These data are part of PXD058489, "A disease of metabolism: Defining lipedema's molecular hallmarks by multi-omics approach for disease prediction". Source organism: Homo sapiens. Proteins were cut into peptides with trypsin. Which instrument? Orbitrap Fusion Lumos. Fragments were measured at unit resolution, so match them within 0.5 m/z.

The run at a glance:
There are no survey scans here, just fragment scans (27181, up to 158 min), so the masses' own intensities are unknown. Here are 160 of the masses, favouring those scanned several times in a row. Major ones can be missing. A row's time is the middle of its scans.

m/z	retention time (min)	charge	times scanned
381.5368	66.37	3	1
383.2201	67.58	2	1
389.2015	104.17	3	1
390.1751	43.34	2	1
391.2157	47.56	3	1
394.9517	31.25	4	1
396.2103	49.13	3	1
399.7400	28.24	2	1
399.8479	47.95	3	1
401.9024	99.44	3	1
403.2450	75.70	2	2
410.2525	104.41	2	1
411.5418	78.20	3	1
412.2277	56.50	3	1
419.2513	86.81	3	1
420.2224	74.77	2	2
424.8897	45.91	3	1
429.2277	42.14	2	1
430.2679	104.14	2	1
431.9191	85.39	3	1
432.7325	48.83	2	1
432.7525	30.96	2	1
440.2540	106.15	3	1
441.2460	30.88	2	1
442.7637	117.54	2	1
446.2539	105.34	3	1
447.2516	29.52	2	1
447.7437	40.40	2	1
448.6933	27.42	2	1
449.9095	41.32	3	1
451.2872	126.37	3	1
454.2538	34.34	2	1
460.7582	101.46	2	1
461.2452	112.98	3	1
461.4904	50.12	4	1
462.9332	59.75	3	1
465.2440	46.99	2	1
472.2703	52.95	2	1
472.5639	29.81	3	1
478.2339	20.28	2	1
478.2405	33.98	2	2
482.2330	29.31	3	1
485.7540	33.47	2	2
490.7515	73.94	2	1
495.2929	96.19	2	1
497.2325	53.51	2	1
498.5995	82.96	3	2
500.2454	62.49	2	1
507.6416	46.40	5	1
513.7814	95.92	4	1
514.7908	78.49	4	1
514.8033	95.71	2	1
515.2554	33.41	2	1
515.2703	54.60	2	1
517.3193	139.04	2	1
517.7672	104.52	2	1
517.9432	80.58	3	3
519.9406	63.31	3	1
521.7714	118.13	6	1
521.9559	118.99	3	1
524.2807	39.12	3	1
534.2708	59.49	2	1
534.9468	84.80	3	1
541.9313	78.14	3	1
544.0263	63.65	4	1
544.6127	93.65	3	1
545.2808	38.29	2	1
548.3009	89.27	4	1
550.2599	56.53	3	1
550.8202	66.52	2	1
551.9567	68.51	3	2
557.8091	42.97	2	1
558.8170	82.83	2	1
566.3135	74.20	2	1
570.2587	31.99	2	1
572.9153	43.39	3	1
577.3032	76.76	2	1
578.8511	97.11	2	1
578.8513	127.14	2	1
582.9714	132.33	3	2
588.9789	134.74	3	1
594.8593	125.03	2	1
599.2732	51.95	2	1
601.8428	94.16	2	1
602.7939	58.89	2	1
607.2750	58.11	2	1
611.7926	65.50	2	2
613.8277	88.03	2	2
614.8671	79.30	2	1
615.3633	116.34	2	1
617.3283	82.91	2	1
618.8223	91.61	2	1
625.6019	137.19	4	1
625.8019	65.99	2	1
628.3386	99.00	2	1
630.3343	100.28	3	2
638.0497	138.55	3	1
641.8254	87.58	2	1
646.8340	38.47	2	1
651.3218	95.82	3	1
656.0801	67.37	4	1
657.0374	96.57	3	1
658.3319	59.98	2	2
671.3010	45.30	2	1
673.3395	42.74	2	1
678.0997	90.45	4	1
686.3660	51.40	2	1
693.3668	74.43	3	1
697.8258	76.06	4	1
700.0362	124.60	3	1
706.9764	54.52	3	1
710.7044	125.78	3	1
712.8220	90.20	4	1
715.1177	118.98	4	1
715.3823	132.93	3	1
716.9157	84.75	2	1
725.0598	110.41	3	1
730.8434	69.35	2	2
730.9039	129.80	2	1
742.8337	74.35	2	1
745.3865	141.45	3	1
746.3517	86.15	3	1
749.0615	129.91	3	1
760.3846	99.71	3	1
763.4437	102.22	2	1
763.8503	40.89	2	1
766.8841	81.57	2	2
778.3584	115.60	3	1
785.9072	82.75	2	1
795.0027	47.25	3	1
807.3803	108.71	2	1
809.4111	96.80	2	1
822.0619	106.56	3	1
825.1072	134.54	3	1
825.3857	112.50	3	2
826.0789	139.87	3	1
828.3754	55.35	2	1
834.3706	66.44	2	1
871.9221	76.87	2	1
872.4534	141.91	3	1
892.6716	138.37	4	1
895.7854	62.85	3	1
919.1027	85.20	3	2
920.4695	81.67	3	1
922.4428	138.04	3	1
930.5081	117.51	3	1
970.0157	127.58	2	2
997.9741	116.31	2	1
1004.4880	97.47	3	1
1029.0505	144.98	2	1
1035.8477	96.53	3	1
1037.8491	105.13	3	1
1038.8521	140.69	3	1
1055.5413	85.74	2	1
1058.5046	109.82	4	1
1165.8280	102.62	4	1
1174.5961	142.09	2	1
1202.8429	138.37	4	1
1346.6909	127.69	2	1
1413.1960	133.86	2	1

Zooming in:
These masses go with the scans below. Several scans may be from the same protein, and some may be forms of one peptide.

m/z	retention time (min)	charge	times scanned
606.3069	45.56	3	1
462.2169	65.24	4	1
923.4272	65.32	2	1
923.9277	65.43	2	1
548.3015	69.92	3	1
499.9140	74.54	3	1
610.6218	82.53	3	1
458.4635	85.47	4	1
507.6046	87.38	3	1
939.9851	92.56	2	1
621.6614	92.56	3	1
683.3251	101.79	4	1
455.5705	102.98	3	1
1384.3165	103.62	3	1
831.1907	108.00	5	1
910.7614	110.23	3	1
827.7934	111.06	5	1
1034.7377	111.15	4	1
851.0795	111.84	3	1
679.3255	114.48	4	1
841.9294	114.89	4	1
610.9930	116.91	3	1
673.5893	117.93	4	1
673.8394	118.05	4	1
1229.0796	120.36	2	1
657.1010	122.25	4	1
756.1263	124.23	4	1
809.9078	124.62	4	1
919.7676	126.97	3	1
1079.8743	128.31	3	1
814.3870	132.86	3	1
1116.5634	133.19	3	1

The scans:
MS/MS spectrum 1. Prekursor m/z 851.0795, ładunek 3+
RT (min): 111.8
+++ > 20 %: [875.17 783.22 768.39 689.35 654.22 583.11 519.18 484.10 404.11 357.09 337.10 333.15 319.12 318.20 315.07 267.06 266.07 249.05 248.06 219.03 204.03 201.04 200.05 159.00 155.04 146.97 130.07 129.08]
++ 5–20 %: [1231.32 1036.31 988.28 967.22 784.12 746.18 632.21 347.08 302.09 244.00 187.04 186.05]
Potential peptides: {"HQAFVAELASHEGWLENIDAEGK": "secure, 99%"}
Source protein: Spectrin beta chain, erythrocytic (SPTB, P11277)
Fragment assignments: 204.03 = y2, 266.07 = b2, 783.22 = b7, 404.11 = y4, 519.18 = y5, 129.08 = y1-H2O, 583.11 = b5, 315.07 = y3-H2O, 484.10 = b4, 337.10 = b3, 689.35 = b13²⁺, 146.97 = y1, 333.15 = y3, 875.17 = y8, 654.22 = b6, 159.00 = imm. W, 248.06 = b2-H2O, 784.12 = b7 isotope, 746.18 = y7, 186.05 = y2-H2O, 988.28 = y9, 632.21 = y6

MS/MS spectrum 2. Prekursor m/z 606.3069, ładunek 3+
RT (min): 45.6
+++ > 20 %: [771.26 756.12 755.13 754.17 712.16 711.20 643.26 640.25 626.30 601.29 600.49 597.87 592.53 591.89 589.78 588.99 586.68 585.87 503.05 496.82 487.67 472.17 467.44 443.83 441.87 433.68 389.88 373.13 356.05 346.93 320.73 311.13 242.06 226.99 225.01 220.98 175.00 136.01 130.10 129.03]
Potential peptides: {"SREVK(carb)QYQDHLNTR": "probable, 90%"}
Source protein: Spectrin beta chain, erythrocytic (SPTB, P11277)
Fragment assignments: 503.05 = y4, 136.01 = imm. Y, 640.25 = y5, 175.00 = y1, 600.49 = prec-H2O³⁺, 755.13 = y6, 756.12 = y6 isotope, 771.26 = b6 or b12²⁺, 389.88 = y3, 373.13 = b3, 643.26 = b5, 472.17 = b4

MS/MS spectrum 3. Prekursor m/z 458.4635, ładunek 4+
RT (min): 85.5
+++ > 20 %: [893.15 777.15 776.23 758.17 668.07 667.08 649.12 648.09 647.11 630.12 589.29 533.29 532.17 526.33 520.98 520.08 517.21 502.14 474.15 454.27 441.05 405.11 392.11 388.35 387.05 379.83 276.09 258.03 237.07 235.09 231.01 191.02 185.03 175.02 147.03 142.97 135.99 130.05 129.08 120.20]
Potential peptides: {"KFEDFLGSMEN(deam)NRDK": "uncertain, 50%", "KFEDFLGSMENN(deam)RDK": "uncertain, 40%", "KFEDFLGSMENNR(cit)DK": "outside chance, 10%"}
Same sequence; the site is what is uncertain.
Source protein: Spectrin beta chain, erythrocytic (SPTB, P11277)
Fragment assignments for the leading candidate: 776.23 = y6, 526.33 = y9²⁺, 647.11 = y5, 532.17 = y4, 520.08 = b4, 258.03 = b2-H2O, 405.11 = b3, 777.15 = y6 isotope, 147.03 = y1, 520.98 = b4 isotope, 758.17 = y6-H2O, 630.12 = y5-NH3, 276.09 = b2, 502.14 = b4-H2O

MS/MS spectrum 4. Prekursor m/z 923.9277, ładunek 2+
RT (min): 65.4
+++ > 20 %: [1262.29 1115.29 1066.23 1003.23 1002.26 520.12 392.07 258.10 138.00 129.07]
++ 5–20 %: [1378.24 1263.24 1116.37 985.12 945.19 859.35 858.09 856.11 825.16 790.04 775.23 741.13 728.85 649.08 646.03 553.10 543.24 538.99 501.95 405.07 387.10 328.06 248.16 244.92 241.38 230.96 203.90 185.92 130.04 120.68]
Potential peptides: {"KFEDFLGSM(ox)ENNRDK isolated at M+1": "probable, 90%"}
Source protein: Spectrin beta chain, erythrocytic (SPTB, P11277)
Fragment assignments: 129.07 = y1-H2O, 520.12 = b4, 258.10 = b2-H2O, 1066.23 = y9, 248.16 = a2, 244.92 = y2-NH3, 859.35 = y14²⁺, 405.07 = b3, 646.03 = y5, 501.95 = b4-H2O, 775.23 = y6, 387.10 = b3-H2O, 649.08 = b5-H2O

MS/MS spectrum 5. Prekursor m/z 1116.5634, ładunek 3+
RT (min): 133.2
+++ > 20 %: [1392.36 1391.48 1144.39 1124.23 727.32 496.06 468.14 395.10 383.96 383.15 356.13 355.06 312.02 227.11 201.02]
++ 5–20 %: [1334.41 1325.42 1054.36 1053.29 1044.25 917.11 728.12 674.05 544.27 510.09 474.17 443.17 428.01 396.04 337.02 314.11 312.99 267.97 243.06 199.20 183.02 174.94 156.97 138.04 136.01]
Potential peptides: {"(pyro)-QAEAILSNQEYTLAHLEPPDSLEAAEAGIRK": "probable, 90%"}
Source protein: Spectrin beta chain, erythrocytic (SPTB, P11277)
Fragment assignments: 383.15 = b4, 312.02 = b3, 1144.39 = y11, 496.06 = b5, 355.06 = a4, 727.32 = y7-NH3 or y14²⁺, 383.96 = b4 isotope, 468.14 = a5, 917.11 = y17²⁺, 337.02 = y6²⁺, 183.02 = b2, 544.27 = y5, 136.01 = imm. Y

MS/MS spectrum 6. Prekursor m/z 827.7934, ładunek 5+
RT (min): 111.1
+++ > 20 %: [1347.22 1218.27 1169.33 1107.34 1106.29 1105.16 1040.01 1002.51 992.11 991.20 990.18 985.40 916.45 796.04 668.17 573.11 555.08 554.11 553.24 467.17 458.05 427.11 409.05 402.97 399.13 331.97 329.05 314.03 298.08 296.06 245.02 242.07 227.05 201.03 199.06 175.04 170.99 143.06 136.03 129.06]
Potential peptides: {"AVASEDMPESLPEAEQLLQQHAGIKDEIDGHQDSYQR": "secure, 99%"}
Source protein: Spectrin beta chain, erythrocytic (SPTB, P11277)
Fragment assignments: 990.18 = y8, 553.24 = y4, 1105.16 = y9, 143.06 = a2, 170.99 = b2, 796.04 = y6 or y13²⁺, 668.17 = y5, 991.20 = y8 isotope, 555.08 = b6-H2O, 1106.29 = y9 isotope, 242.07 = b3, 175.04 = y1, 329.05 = b4, 467.17 = y7²⁺, 399.13 = y6²⁺, 554.11 = y4 isotope, 136.03 = imm. Y, 573.11 = b6, 985.40 = y17²⁺, 916.45 = y16²⁺, 1169.33 = y20²⁺, 458.05 = b5, 1040.01 = y18-H2O²⁺ or y27³⁺, 1002.51 = y26³⁺

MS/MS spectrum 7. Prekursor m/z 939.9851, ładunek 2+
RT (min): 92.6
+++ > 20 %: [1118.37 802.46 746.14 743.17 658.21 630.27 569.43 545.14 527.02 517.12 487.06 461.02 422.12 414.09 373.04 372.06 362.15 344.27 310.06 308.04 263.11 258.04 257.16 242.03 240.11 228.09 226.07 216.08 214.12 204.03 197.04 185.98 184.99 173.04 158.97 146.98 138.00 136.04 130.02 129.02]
Potential peptides: {"QLM(ox)DEKPQFTALVSQK": "probable, 90%"}
Source protein: Spectrin beta chain, erythrocytic (SPTB, P11277)
Fragment assignments: 362.15 = y3, 129.02 = y1-H2O, 214.12 = a2, 372.06 = b3-NH3, 146.98 = y1, 1118.37 = y10, 461.02 = y4, 487.06 = b4-NH3, 242.03 = b2, 344.27 = y3-H2O, 746.14 = y7 or y13²⁺, 257.16 = y2-H2O, 743.17 = b6-H2O

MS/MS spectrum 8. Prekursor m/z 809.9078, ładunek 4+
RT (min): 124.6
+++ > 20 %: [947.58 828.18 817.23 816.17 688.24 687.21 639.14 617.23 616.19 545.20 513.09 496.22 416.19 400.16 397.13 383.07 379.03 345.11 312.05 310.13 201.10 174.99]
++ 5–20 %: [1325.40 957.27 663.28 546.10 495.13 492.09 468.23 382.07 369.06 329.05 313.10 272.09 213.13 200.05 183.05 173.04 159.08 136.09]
Potential peptides: {"QAEAILSNQEYTLAHLEPPDSLEAAEAGIR": "probable, 90%"}
Source protein: Spectrin beta chain, erythrocytic (SPTB, P11277)
Fragment assignments: 687.21 = y7, 616.19 = y6, 816.17 = y8, 416.19 = y4, 383.07 = b4-NH3, 545.20 = y5, 496.22 = b5-NH3, 400.16 = b4, 817.23 = y8 isotope, 174.99 = y1, 688.24 = y7 isotope, 312.05 = b3-NH3, 947.58 = b17-H2O²⁺, 345.11 = y3, 617.23 = y6 isotope, 513.09 = b5, 173.04 = y3²⁺, 663.28 = y13²⁺, 329.05 = b3, 382.07 = b4-H2O, 200.05 = b2, 136.09 = imm. Y, 183.05 = b2-NH3, 495.13 = b5-H2O

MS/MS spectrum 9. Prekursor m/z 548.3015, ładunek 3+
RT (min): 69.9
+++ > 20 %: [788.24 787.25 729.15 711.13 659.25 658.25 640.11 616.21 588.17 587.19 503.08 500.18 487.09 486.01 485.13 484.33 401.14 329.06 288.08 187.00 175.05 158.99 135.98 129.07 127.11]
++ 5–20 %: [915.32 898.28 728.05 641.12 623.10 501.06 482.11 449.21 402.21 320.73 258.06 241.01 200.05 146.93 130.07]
Potential peptides: {"KNNEK(carb)AQEASVLLR": "probable, 90%"}
Source protein: Spectrin beta chain, erythrocytic (SPTB, P11277)
Fragment assignments: 587.19 = y5, 658.25 = y6, 787.25 = y7, 175.05 = y1, 401.14 = y3, 640.11 = b5-NH3, 788.24 = y7 isotope, 500.18 = y4, 659.25 = y6 isotope, 588.17 = y5 isotope, 486.01 = b4, 288.08 = y2, 329.06 = a3 or b5²⁺, 449.21 = y8-H2O²⁺, 402.21 = y3 isotope, 915.32 = y8, 641.12 = b5-NH3 isotope, 482.11 = y4-H2O

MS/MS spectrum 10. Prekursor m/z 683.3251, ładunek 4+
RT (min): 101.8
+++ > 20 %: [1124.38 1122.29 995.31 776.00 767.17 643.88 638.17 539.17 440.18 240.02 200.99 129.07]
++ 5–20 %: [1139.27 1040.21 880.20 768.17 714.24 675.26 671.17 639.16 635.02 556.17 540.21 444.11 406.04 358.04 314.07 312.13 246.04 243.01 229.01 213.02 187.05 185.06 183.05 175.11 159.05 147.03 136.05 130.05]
Potential peptides: {"EKWLAEM(ox)EM(ox)PDTLEDLEVVQHR": "secure, 98%"}
Source protein: Spectrin beta chain, erythrocytic (SPTB, P11277)
Fragment assignments: 539.17 = y4, 767.17 = y6, 638.17 = y5, 776.00 = y13²⁺, 440.18 = y3, 1124.38 = y9, 240.02 = b2-H2O, 995.31 = y8, 175.11 = y1, 312.13 = y2, 159.05 = imm. W, 768.17 = y6 isotope, 540.21 = y4 isotope, 444.11 = b3, 880.20 = y7

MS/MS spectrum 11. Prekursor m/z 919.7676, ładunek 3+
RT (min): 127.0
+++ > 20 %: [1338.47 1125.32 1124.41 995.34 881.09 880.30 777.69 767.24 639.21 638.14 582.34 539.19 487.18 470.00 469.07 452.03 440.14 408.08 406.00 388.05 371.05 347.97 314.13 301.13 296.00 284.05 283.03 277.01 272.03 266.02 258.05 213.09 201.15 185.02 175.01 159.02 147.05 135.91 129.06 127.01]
Potential peptides: {"EK(carb)WLAEM(ox)EMPDTLEDLEVVQHR": "uncertain, 45%", "EK(carb)WLAEMEM(ox)PDTLEDLEVVQHR": "uncertain, 40%"}
Same sequence; the site is what is uncertain.
Source protein: Spectrin beta chain, erythrocytic (SPTB, P11277)
Fragment assignments for the leading candidate: 159.02 = imm. W, 283.03 = b2-H2O, 995.34 = y8, 440.14 = y3, 767.24 = y6, 175.01 = y1, 880.30 = y7, 638.14 = y5, 539.19 = y4, 1124.41 = y9, 1338.47 = y11, 470.00 = b3-NH3, 469.07 = b3-H2O, 301.13 = b2 or b4²⁺, 487.18 = b3, 1125.32 = y9 isotope

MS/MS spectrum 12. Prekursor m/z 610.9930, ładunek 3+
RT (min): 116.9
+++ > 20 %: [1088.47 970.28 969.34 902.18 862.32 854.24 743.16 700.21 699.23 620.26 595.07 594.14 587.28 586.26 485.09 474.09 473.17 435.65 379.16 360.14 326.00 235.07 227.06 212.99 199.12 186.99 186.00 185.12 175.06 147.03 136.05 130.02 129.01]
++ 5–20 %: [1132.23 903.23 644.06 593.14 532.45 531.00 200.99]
Potential peptides: {"VIQGQ(deam)TDPEYLLLGQR": "uncertain, 50%", "VIQ(deam)GQTDPEYLLLGQR": "uncertain, 45%"}
Same sequence; the site is what is uncertain.
Source protein: Spectrin beta chain, erythrocytic (SPTB, P11277)
Fragment assignments for the leading candidate: 136.05 = imm. Y, 473.17 = y4, 360.14 = y3, 586.26 = y5, 175.06 = y1, 185.12 = a2, 587.28 = y5 isotope, 862.32 = y7, 212.99 = b2, 474.09 = y4 isotope, 699.23 = y6, 969.34 = b9, 1088.47 = y9, 743.16 = b7, 485.09 = b9²⁺, 1132.23 = b10

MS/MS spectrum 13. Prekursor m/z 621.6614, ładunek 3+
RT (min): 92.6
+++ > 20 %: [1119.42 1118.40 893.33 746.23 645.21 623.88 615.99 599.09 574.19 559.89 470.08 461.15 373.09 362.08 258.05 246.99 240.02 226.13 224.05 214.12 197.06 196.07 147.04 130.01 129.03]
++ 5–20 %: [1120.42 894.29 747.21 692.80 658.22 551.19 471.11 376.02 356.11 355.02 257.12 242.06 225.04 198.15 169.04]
Compared with scan 7, this peptide measures about 15.99 Da lighter. Shared peaks include scan 7's b2, y1, y3, y4 and y10.
Potential peptides: {"QLMDEKPQFTALVSQK": "secure, 99%"}
Source protein: Spectrin beta chain, erythrocytic (SPTB, P11277)
Fragment assignments: 129.03 = y1-H2O, 1118.40 = y10, 362.08 = y3, 214.12 = a2, 746.23 = y7, 1119.42 = y10 isotope, 461.15 = y4, 559.89 = y10²⁺, 645.21 = y6, 470.08 = b4-H2O, 258.05 = y2-NH3, 893.33 = y8, 574.19 = y5, 224.05 = b2-H2O, 373.09 = b3, 623.88 = y11²⁺, 147.04 = y1, 599.09 = b5-H2O, 356.11 = b3-NH3, 355.02 = b3-H2O, 242.06 = b2, 747.21 = y7 isotope, 894.29 = y8 isotope, 692.80 = b12-H2O²⁺

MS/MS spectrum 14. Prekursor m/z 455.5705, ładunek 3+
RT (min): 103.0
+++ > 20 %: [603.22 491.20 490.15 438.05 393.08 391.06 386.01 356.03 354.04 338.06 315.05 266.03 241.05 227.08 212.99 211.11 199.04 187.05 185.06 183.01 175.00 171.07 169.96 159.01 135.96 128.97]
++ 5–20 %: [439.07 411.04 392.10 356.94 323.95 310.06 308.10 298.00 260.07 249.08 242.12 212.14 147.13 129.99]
Potential peptides: {"WQAFQTLVSER": "secure, 99%"}
Source protein: Spectrin beta chain, erythrocytic (SPTB, P11277)
Fragment assignments: 490.15 = y4, 391.06 = y3, 159.01 = imm. W, 175.00 = y1, 491.20 = y4 isotope, 315.05 = b2, 438.05 = b7²⁺, 386.01 = b3, 603.22 = y5, 298.00 = b2-NH3, 392.10 = y3 isotope

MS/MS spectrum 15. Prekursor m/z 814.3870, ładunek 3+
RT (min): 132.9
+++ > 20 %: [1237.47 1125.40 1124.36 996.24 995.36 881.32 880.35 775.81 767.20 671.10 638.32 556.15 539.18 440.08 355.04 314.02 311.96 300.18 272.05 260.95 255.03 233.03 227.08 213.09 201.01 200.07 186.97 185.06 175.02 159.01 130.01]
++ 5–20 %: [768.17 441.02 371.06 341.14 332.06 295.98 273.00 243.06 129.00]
Relative to scan 10, the neutral mass is about 289.13 Da lighter. Shared peaks include that scan's y3, y4, y5, y6, y7, y8, y9 and y13²⁺.
Potential peptides: {"WLAEMEMPDTLEDLEVVQHR": "secure, 99%"}
Source protein: Spectrin beta chain, erythrocytic (SPTB, P11277)
Fragment assignments: 272.05 = a2, 159.01 = imm. W, 880.35 = y7, 767.20 = y6, 638.32 = y5, 1124.36 = y9, 300.18 = b2, 995.36 = y8, 175.02 = y1, 440.08 = y3, 311.96 = y2, 539.18 = y4, 775.81 = y13²⁺, 1125.40 = y9 isotope, 996.24 = y8 isotope, 881.32 = y7 isotope, 1237.47 = y10, 768.17 = y6 isotope, 371.06 = b3

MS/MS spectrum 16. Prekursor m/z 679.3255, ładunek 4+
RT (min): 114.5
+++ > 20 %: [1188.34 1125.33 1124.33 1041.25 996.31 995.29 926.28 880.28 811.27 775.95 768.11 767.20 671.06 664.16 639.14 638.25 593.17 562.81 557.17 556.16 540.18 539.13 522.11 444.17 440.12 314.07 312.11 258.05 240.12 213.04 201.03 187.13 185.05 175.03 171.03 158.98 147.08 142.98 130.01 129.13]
Against scan 10, the neutral mass is about 16.00 Da lighter. Recurring here: that scan's y3, y4, y5, y6, y7, y8, y9 and y13²⁺.
Potential peptides: {"EKWLAEM(ox)EMPDTLEDLEVVQHR": "uncertain, 50%", "EKWLAEMEM(ox)PDTLEDLEVVQHR": "uncertain, 50%"}
Same sequence; the site is what is uncertain.
Source protein: Spectrin beta chain, erythrocytic (SPTB, P11277)
Fragment assignments for the leading candidate: 539.13 = y4, 767.20 = y6, 775.95 = y13²⁺, 638.25 = y5, 1124.33 = y9, 440.12 = y3, 995.29 = y8, 562.81 = y9²⁺, 312.11 = y2, 1125.33 = y9 isotope, 768.11 = y6 isotope, 880.28 = y7, 175.03 = y1, 540.18 = y4 isotope, 996.31 = y8 isotope, 639.14 = y5 isotope, 444.17 = b3, 158.98 = imm. W, 258.05 = b2, 557.17 = b4

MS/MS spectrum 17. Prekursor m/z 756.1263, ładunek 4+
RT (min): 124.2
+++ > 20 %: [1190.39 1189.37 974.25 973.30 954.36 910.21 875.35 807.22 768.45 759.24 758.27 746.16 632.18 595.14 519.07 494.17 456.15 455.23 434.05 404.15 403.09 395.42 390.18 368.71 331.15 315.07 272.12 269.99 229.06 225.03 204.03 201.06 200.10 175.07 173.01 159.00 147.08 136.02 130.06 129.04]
Potential peptides: {"WLK(carb)HQAFVAELASHEGWLENIDAEGK": "outside chance, 35%"}
Source protein: Spectrin beta chain, erythrocytic (SPTB, P11277), if the peptide is right
Fragment assignments: 404.15 = y4, 159.00 = imm. W, 519.07 = y5, 204.03 = y2, 129.04 = y1-H2O, 147.08 = y1, 746.16 = y7, 368.71 = b5²⁺, 875.35 = y8, 807.22 = b6, 954.36 = b7, 272.12 = a2, 632.18 = y6, 395.42 = b6-H2O²⁺

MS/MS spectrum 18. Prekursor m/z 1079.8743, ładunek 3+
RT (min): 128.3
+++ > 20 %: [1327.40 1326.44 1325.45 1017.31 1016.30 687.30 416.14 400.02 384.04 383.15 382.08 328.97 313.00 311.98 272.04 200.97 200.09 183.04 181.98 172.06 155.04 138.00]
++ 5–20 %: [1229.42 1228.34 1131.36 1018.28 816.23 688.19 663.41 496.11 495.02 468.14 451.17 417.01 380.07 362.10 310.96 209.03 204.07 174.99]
Potential peptides: {"QAEAILSNQEYTLAHLEPPDSLEAAEAGIR isolated at M+1": "probable, 85%"}
Source protein: Spectrin beta chain, erythrocytic (SPTB, P11277)
Fragment assignments: 1325.45 = y13, 1326.44 = y13 isotope, 311.98 = b3-NH3, 1016.30 = y10, 382.08 = b4-H2O, 416.14 = y4, 328.97 = b3, 200.09 = b2, 400.02 = b4, 1017.31 = y10 isotope, 687.30 = y7, 172.06 = a2, 181.98 = b2-H2O, 1131.36 = y11, 663.41 = y13²⁺, 1228.34 = y12, 688.19 = y7 isotope, 310.96 = b3-H2O, 174.99 = y1, 495.02 = b5-H2O, 816.23 = y8, 209.03 = y4²⁺, 417.01 = y4 isotope

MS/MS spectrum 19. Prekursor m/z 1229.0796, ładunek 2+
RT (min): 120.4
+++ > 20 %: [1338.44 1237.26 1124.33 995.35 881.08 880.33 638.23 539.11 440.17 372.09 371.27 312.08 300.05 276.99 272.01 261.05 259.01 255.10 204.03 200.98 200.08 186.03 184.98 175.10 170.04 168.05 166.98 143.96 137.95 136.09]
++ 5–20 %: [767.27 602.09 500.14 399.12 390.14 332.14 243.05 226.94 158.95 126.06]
Against scan 15, the neutral mass is about 16.01 Da heavier. Shared peaks include scan 15's y3, y4, y5, y6, y7, y8, y9 and y10.
Potential peptides: {"WLAEMEM(ox)PDTLEDLEVVQHR": "favoured, 65%", "WLAEM(ox)EMPDTLEDLEVVQHR": "outside chance, 30%"}
Same sequence; the site is what is uncertain.
Source protein: Spectrin beta chain, erythrocytic (SPTB, P11277)
Fragment assignments for the leading candidate: 300.05 = b2, 880.33 = y7, 175.10 = y1, 272.01 = a2, 638.23 = y5, 1338.44 = y11, 995.35 = y8, 440.17 = y3, 1237.26 = y10, 539.11 = y4, 312.08 = y2, 1124.33 = y9, 371.27 = b3, 767.27 = y6, 500.14 = b4

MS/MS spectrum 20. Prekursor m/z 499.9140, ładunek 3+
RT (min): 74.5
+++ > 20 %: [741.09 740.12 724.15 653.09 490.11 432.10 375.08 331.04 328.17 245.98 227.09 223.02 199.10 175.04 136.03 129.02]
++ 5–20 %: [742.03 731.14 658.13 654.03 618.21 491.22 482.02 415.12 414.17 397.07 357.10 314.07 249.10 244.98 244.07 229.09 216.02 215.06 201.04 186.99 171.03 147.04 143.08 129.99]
Potential peptides: {"LLTSQDVSYDEAR isolated at M+1": "secure, 99%"}
Source protein: Spectrin beta chain, erythrocytic (SPTB, P11277)
Fragment assignments: 740.12 = y6, 136.03 = imm. Y, 490.11 = y4, 199.10 = a2, 375.08 = y3, 653.09 = y5, 245.98 = y2, 175.04 = y1, 741.09 = y6 isotope, 227.09 = b2, 328.17 = b3, 654.03 = y5 isotope, 491.22 = y4 isotope, 658.13 = b6, 397.07 = b4-H2O, 415.12 = b4, 357.10 = y3-H2O

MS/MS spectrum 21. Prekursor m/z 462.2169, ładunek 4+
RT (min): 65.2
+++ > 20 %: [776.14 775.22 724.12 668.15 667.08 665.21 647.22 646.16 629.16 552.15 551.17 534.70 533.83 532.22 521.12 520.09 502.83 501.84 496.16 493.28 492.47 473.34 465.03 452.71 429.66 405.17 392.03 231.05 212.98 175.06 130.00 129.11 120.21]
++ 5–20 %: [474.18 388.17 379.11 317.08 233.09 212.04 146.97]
Potential peptides: {"KFEDFLGSM(ox)ENNRDK": "secure, 99%"}
Source protein: Spectrin beta chain, erythrocytic (SPTB, P11277)
Fragment assignments: 533.83 = y9²⁺, 667.08 = b5, 520.09 = b4, 775.22 = y6, 646.16 = y5, 668.15 = b5 isotope, 405.17 = b3, 496.16 = y8-H2O²⁺, 629.16 = y5-NH3, 776.14 = y6 isotope, 532.22 = y4, 521.12 = b4 isotope, 146.97 = y1

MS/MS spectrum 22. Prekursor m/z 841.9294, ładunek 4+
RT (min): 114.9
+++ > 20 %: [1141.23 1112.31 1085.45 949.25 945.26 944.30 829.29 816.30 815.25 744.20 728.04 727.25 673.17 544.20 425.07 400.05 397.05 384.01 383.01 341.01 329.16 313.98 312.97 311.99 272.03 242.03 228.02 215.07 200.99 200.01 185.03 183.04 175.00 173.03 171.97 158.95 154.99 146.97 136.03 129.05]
Relative to scan 5, this peptide measures about 17.02 Da heavier. Shared peaks include scan 5's y5. Moved by the same mass: scan 5's b2 to 200.01, b3 to 329.16, b4 to 400.05.
Potential peptides: {"QAEAILSNQEYTLAHLEPPDSLEAAEAGIRK": "probable, 90%"}
Source protein: Spectrin beta chain, erythrocytic (SPTB, P11277)
Fragment assignments: 815.25 = y8, 1141.23 = y21²⁺, 200.01 = b2, 744.20 = y7, 544.20 = y5, 944.30 = y9, 329.16 = b3, 673.17 = y6, 816.30 = y8 isotope, 146.97 = y1, 171.97 = a2, 136.03 = imm. Y, 400.05 = b4

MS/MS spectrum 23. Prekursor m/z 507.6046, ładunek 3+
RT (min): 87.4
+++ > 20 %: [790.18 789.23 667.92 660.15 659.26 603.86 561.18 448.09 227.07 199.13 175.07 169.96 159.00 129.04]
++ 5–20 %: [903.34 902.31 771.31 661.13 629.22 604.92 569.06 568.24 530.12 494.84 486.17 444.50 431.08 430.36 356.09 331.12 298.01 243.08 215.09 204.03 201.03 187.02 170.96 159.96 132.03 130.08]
Potential peptides: {"WQAFQTLVSERR": "secure, 99%"}
Source protein: Spectrin beta chain, erythrocytic (SPTB, P11277)
Fragment assignments: 603.86 = y10²⁺, 159.00 = imm. W, 667.92 = y11²⁺, 175.07 = y1, 568.24 = y9²⁺, 494.84 = y8²⁺, 331.12 = y2, 431.08 = y7²⁺

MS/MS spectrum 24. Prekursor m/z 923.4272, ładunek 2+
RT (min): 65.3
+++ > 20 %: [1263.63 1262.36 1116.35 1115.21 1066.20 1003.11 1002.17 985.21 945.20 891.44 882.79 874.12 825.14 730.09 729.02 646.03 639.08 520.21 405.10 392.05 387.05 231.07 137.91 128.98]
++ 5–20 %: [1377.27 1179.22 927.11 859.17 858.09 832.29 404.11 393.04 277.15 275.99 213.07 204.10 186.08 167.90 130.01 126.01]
Same neutral mass as scan 21, in a different charge state and at about the same time. The peaks in common include scan 21's b3, b4 and y5.
Potential peptides: {"KFEDFLGSM(ox)ENNRDK": "probable, 90%"}
Source protein: Spectrin beta chain, erythrocytic (SPTB, P11277)
Fragment assignments: 128.98 = y1-H2O, 1066.20 = y9, 646.03 = y5, 520.21 = b4, 387.05 = b3-H2O, 405.10 = b3, 639.08 = a5, 275.99 = b2, 1179.22 = y10

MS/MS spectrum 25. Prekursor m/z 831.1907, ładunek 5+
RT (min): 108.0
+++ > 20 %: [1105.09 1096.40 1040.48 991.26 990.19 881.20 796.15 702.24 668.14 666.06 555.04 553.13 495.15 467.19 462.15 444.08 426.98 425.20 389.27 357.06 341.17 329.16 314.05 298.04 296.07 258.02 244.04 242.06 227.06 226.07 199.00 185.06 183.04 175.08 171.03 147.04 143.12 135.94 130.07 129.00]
Potential peptides: {"AVASEDM(ox)PESLPEAEQLLQQHAGIKDEIDGHQDSYQR isolated at M+1": "favoured, 75%"}
Source protein: Spectrin beta chain, erythrocytic (SPTB, P11277), if the peptide is right
Fragment assignments: 143.12 = a2, 990.19 = y8, 171.03 = b2, 553.13 = y4, 135.94 = imm. Y, 329.16 = b4, 1105.09 = y9, 175.08 = y1, 796.15 = y6, 991.26 = y8 isotope, 668.14 = y5, 242.06 = b3, 467.19 = y7²⁺

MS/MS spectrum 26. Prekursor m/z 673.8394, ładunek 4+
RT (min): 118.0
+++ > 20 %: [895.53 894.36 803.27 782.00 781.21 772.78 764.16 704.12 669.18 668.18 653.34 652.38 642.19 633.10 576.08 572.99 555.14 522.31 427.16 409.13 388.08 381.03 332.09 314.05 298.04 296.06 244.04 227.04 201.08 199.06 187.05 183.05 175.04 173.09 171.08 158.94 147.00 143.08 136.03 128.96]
Potential peptides: {"AVASEDMPESLPEAEQLLQQHAGIK isolated at M+1": "probable, 90%"}
Source protein: Spectrin beta chain, erythrocytic (SPTB, P11277)
Fragment assignments: 781.21 = y7, 143.08 = a2, 171.08 = b2, 555.14 = b6-H2O, 388.08 = y4, 653.34 = y6, 894.36 = y8, 669.18 = prec-H2O⁴⁺, 668.18 = y12²⁺, 128.96 = y1-H2O, 772.78 = y14-NH3²⁺ or y14-H2O²⁺, 147.00 = y1, 572.99 = b6, 704.12 = b7, 633.10 = y11²⁺, 764.16 = y7-NH3

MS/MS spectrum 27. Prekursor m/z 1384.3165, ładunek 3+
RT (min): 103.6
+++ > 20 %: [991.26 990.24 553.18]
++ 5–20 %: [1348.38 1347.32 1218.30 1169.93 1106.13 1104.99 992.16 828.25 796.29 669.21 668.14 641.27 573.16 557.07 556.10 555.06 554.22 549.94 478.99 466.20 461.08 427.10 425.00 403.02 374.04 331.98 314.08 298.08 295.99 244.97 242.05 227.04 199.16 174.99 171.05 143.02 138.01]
Against scan 6, the neutral mass is about 16.00 Da heavier. The peaks in common include that scan's b2, b3, b6, y1, y4, y5 and y8.
Potential peptides: {"AVASEDM(ox)PESLPEAEQLLQQHAGIKDEIDGHQDSYQR": "probable, 90%"}
Source protein: Spectrin beta chain, erythrocytic (SPTB, P11277)
Fragment assignments: 990.24 = y8, 553.18 = y4, 991.26 = y8 isotope, 171.05 = b2, 668.14 = y5, 554.22 = y4 isotope, 573.16 = b6, 143.02 = a2, 242.05 = b3, 1347.32 = y11, 1348.38 = y11 isotope, 1218.30 = y10, 669.21 = y5 isotope, 174.99 = y1, 796.29 = y6, 466.20 = y3, 1169.93 = y20²⁺

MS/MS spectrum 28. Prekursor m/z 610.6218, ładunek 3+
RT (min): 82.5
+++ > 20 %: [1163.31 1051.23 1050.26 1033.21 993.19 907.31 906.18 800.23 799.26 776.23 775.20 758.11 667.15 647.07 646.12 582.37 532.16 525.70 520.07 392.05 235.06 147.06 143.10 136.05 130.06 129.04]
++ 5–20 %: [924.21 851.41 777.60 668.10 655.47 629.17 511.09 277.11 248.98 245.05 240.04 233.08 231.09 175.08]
Against scan 21, this peptide measures about 15.99 Da lighter. The peaks in common include that scan's b4, b5, y1, y4, y5 and y6. Shifted by that mass, divided by the ion's charge: that scan's y9²⁺ to 525.70.
Potential peptides: {"KFEDFLGSMENNRDK": "secure, 99%"}
Source protein: Spectrin beta chain, erythrocytic (SPTB, P11277)
Fragment assignments: 1050.26 = y9, 775.20 = y6, 646.12 = y5, 1051.23 = y9 isotope, 906.18 = y7, 667.15 = b5, 647.07 = y5 isotope, 776.23 = y6 isotope, 758.11 = y6-NH3, 525.70 = y9²⁺, 520.07 = b4, 582.37 = y10²⁺, 993.19 = y8, 532.16 = y4, 147.06 = y1, 1163.31 = y10, 907.31 = y7 isotope, 629.17 = y5-NH3, 851.41 = y14²⁺, 924.21 = b8, 777.60 = y13²⁺, 655.47 = y11²⁺

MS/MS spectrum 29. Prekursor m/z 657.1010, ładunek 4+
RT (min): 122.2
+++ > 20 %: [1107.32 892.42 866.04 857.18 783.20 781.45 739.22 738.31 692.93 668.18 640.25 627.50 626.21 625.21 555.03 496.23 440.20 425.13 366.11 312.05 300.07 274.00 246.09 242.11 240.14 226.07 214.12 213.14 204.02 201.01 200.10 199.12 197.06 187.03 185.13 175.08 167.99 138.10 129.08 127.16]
Potential peptides: {"QLMDEKPQFTALVSQK(carb)LEALHR": "outside chance, 30%", "QLMDEK(carb)PQFTALVSQKLEALHR": "outside chance, 5%"}
Same sequence; the site is what is uncertain.
Source protein: Spectrin beta chain, erythrocytic (SPTB, P11277), if the peptide is right
Fragment assignments for the leading candidate: 738.31 = y6, 625.21 = y5, 496.23 = y4, 175.08 = y1, 214.12 = a2, 626.21 = y5 isotope, 425.13 = y3, 739.22 = y6 isotope, 242.11 = b2, 312.05 = y2, 213.14 = y3²⁺, 692.93 = b12-H2O²⁺, 187.03 = b3²⁺, 892.42 = y15²⁺ or y7-NH3

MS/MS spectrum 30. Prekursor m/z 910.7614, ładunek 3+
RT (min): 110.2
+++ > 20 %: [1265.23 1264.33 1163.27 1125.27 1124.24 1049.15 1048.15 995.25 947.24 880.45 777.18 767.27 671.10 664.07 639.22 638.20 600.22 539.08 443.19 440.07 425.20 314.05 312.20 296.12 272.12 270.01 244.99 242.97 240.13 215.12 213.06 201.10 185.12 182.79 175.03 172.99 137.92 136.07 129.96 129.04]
Same neutral mass as scan 10, in a different charge state, but 8 min later. The peaks in common include scan 10's y2, y3, y4, y5, y6, y7, y8 and y9.
Potential peptides: {"EKWLAEM(ox)EM(ox)PDTLEDLEVVQHR": "probable, 95%"}
Source protein: Spectrin beta chain, erythrocytic (SPTB, P11277)
Fragment assignments: 175.03 = y1, 638.20 = y5, 767.27 = y6, 312.20 = y2, 1124.24 = y9, 995.25 = y8, 539.08 = y4, 880.45 = y7, 240.13 = b2-H2O, 1125.27 = y9 isotope, 440.07 = y3

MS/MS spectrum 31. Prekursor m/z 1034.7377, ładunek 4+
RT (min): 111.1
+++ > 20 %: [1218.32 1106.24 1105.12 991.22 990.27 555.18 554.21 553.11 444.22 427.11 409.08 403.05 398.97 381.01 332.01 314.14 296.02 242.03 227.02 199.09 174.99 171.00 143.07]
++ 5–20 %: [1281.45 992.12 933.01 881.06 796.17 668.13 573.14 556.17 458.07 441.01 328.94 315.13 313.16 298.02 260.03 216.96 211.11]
Potential peptides: {"AVASEDMPESLPEAEQLLQQHAGIKDEIDGHQDSYQR isolated at M+1": "favoured, 75%"}
Source protein: Spectrin beta chain, erythrocytic (SPTB, P11277), if the peptide is right
Fragment assignments: 990.27 = y8, 553.11 = y4, 143.07 = a2, 991.22 = y8 isotope, 171.00 = b2, 555.18 = b6-H2O, 174.99 = y1, 242.03 = b3, 554.21 = y4 isotope, 1218.32 = y10, 881.06 = y15²⁺, 668.13 = y5, 458.07 = b5, 573.14 = b6, 796.17 = y6, 328.94 = b4, 441.01 = b5-NH3, 1281.45 = y22-NH3²⁺ or y22-H2O²⁺

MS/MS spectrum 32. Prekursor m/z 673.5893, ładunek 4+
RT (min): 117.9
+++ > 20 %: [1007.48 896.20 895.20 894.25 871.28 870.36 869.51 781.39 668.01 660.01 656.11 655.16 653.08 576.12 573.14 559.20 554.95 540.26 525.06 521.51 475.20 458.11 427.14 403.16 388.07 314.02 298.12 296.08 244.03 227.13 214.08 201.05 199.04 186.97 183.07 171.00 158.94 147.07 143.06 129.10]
Against scan 6, this peptide measures about 1443.60 Da lighter. The peaks in common include scan 6's b2, b5 and b6. Shifted by that mass, divided by the ion's charge: that scan's y26³⁺ to 521.51 (y14³⁺ here).
Potential peptides: {"AVASEDMPESLPEAEQLLQQHAGIK": "secure, 99%"}
Source protein: Spectrin beta chain, erythrocytic (SPTB, P11277)
Fragment assignments: 781.39 = y7 or y14²⁺, 143.06 = a2, 388.07 = y4, 214.08 = a3, 129.10 = y1-H2O, 171.00 = b2, 894.25 = y8, 147.07 = y1, 653.08 = y6, 521.51 = y14³⁺, 1007.48 = y9, 458.11 = b5, 573.14 = b6, 559.20 = y15³⁺, 525.06 = y5

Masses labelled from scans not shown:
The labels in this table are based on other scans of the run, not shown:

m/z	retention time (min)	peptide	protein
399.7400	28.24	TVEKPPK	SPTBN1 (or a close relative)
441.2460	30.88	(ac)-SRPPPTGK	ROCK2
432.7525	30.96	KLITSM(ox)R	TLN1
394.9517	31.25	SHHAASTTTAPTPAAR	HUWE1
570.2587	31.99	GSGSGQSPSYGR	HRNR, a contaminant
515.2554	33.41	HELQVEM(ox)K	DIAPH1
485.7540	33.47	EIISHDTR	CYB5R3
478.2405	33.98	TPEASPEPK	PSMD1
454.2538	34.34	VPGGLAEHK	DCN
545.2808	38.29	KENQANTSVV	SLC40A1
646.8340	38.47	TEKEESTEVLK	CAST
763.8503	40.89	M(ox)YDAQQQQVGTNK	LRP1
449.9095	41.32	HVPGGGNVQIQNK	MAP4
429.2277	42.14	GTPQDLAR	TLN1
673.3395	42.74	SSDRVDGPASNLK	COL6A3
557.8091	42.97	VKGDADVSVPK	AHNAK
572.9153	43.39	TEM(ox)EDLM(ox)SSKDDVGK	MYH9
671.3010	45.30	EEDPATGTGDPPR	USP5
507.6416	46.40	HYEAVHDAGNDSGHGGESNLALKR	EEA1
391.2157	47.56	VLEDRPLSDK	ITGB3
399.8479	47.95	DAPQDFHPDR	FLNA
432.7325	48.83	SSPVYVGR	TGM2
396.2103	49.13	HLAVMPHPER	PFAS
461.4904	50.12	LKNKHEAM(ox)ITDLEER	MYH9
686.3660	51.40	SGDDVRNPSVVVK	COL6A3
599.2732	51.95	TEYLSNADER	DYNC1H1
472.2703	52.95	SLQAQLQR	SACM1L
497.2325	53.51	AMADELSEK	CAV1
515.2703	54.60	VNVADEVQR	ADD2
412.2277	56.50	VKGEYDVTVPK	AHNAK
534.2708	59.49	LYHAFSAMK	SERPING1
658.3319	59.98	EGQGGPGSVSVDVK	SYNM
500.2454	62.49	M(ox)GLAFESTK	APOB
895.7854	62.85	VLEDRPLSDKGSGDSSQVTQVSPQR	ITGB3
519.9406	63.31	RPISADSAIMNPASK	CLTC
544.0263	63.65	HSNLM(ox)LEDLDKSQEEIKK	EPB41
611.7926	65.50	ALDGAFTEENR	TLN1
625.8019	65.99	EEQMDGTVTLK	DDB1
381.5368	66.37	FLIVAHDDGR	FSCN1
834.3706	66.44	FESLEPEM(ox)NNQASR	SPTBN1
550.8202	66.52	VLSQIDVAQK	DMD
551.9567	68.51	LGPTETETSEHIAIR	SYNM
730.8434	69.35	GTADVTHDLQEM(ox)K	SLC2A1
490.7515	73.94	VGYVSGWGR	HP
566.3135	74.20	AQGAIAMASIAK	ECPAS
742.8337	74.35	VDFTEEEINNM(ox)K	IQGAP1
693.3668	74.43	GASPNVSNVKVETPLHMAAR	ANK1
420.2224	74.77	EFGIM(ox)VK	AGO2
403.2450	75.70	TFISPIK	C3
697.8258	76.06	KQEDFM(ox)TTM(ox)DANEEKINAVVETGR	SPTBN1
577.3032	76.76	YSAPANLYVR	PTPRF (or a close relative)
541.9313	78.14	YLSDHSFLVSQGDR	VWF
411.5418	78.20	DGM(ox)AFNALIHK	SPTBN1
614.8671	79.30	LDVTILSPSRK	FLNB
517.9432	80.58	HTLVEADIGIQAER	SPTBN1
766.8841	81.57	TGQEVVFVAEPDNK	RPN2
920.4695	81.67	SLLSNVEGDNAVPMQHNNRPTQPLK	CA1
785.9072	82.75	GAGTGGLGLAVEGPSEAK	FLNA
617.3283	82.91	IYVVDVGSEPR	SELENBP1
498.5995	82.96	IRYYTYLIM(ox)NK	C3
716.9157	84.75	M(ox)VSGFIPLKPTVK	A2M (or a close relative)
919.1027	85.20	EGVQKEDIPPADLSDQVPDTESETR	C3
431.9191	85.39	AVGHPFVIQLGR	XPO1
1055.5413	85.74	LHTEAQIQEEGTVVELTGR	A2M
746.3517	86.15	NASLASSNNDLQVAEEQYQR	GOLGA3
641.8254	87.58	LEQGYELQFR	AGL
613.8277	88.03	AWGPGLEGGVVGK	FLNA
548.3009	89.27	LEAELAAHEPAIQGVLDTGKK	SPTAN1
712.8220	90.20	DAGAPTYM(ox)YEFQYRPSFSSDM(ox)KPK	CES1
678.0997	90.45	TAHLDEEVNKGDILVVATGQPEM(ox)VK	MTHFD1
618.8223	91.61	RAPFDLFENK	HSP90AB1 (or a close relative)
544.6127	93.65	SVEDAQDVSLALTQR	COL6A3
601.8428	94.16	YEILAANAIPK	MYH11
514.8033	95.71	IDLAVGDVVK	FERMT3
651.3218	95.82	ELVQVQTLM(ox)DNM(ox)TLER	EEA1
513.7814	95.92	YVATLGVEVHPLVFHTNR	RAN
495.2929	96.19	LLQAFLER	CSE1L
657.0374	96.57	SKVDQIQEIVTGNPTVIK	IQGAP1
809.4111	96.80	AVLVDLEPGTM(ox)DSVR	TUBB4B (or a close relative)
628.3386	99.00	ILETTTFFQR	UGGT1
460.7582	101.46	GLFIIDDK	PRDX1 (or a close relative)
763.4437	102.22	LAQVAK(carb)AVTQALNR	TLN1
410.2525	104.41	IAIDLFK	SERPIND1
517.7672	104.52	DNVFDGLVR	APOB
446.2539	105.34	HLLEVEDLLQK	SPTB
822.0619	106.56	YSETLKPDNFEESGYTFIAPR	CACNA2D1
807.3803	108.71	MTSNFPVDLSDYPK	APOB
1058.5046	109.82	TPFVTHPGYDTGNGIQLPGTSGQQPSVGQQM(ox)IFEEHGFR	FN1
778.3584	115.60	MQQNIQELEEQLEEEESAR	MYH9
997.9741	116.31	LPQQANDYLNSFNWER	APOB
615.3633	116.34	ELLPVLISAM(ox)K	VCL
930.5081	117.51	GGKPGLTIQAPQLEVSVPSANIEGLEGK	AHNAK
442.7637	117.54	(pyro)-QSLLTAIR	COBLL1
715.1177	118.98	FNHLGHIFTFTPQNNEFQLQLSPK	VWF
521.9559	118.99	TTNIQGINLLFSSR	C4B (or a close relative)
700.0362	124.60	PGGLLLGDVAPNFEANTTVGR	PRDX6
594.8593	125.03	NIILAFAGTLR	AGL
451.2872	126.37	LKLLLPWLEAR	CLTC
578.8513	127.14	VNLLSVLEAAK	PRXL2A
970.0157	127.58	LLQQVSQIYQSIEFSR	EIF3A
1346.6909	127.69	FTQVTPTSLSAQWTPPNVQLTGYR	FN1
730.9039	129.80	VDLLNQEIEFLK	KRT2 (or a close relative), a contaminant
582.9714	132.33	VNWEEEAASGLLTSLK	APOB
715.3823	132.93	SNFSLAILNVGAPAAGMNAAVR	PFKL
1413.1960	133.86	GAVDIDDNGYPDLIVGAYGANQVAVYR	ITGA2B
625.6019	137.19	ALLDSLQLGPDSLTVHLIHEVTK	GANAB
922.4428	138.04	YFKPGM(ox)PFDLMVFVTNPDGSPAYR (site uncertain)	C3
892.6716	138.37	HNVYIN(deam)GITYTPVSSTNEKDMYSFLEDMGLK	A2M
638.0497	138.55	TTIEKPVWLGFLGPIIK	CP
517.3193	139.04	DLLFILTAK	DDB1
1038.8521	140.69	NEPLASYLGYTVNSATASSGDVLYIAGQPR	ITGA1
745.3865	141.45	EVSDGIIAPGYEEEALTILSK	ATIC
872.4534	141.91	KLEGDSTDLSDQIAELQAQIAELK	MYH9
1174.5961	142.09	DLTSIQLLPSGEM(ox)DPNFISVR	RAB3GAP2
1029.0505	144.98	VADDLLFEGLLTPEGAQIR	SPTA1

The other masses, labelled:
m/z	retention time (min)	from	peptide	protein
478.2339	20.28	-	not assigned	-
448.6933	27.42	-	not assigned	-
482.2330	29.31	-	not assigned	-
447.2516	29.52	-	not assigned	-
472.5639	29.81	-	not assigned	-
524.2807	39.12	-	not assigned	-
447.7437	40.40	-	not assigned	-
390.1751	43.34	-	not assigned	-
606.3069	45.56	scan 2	SREVK(carb)QYQDHLNTR	SPTB
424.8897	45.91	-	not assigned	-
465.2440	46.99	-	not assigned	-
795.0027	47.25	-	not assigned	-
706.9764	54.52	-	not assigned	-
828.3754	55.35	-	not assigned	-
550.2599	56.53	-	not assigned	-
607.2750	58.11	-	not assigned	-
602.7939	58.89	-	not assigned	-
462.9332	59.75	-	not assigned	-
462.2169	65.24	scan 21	KFEDFLGSM(ox)ENNRDK	SPTB
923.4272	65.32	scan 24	KFEDFLGSM(ox)ENNRDK	SPTB
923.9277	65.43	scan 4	KFEDFLGSM(ox)ENNRDK isolated at M+1	SPTB
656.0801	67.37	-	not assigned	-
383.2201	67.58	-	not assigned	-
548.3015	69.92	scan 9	KNNEK(carb)AQEASVLLR	SPTB
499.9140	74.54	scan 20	LLTSQDVSYDEAR isolated at M+1	SPTB
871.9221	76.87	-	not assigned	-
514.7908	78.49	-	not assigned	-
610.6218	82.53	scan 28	KFEDFLGSMENNRDK	SPTB
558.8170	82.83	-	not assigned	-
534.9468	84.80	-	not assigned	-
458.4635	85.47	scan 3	KFEDFLGSMEN(deam)NRDK (site uncertain)	SPTB
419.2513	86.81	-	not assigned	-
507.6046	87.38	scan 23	WQAFQTLVSERR	SPTB
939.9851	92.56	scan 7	QLM(ox)DEKPQFTALVSQK	SPTB
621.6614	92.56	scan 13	QLMDEKPQFTALVSQK	SPTB
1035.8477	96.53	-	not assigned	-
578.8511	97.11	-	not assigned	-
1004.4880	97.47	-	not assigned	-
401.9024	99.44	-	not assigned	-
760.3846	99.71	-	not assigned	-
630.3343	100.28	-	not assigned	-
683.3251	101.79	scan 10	EKWLAEM(ox)EM(ox)PDTLEDLEVVQHR	SPTB
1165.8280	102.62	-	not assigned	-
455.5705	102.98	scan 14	WQAFQTLVSER	SPTB
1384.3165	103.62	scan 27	AVASEDM(ox)PESLPEAEQLLQQHAGIKDEIDGHQDSYQR	SPTB
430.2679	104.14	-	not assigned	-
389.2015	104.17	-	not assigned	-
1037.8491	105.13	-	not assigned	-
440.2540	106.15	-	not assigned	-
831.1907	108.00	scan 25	AVASEDM(ox)PESLPEAEQLLQQHAGIKDEIDGHQDSYQR isolated at M+1 (uncertain)	SPTB, if the peptide is right
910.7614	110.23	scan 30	EKWLAEM(ox)EM(ox)PDTLEDLEVVQHR	SPTB
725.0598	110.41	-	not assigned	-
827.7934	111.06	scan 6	AVASEDMPESLPEAEQLLQQHAGIKDEIDGHQDSYQR	SPTB
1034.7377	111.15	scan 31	AVASEDMPESLPEAEQLLQQHAGIKDEIDGHQDSYQR isolated at M+1 (uncertain)	SPTB, if the peptide is right
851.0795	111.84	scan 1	HQAFVAELASHEGWLENIDAEGK	SPTB
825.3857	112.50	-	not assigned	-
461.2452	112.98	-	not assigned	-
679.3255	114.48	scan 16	EKWLAEM(ox)EMPDTLEDLEVVQHR (site uncertain)	SPTB
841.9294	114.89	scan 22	QAEAILSNQEYTLAHLEPPDSLEAAEAGIRK	SPTB
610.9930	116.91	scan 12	VIQGQ(deam)TDPEYLLLGQR (site uncertain)	SPTB
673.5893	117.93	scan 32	AVASEDMPESLPEAEQLLQQHAGIK	SPTB
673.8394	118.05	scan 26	AVASEDMPESLPEAEQLLQQHAGIK isolated at M+1	SPTB
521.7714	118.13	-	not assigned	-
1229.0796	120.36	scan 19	WLAEMEM(ox)PDTLEDLEVVQHR (site uncertain)	SPTB
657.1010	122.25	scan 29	QLMDEKPQFTALVSQK(carb)LEALHR (only a guess)	SPTB, if the peptide is right
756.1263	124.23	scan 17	WLK(carb)HQAFVAELASHEGWLENIDAEGK (only a guess)	SPTB, if the peptide is right
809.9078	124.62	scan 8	QAEAILSNQEYTLAHLEPPDSLEAAEAGIR	SPTB
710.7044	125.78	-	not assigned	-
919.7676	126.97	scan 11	EK(carb)WLAEM(ox)EMPDTLEDLEVVQHR (site uncertain)	SPTB
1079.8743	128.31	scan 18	QAEAILSNQEYTLAHLEPPDSLEAAEAGIR isolated at M+1	SPTB
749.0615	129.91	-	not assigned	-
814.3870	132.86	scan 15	WLAEMEMPDTLEDLEVVQHR	SPTB
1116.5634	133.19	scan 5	(pyro)-QAEAILSNQEYTLAHLEPPDSLEAAEAGIRK	SPTB
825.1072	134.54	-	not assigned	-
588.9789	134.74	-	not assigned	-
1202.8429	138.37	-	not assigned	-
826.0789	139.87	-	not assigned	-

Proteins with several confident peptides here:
- Scans 1, 2, 3, 4, 5, 6, 7, 8, 9, 10, 11, 12, 13, 14, 15, 16, 18, 19, 20, 21, 22, 23, 24, 26, 27, 28, 30 and 32: 15 peptides of Spectrin beta chain, erythrocytic (SPTB, P11277). These scans cover residues 868-889, 922-947, 1083-1119, 1127-1142, 1179-1223, 1258-1271, 1294-1306 and 1315-1353 of its 2137 residues. Scans 17, 25, 29 and 31 may belong here too.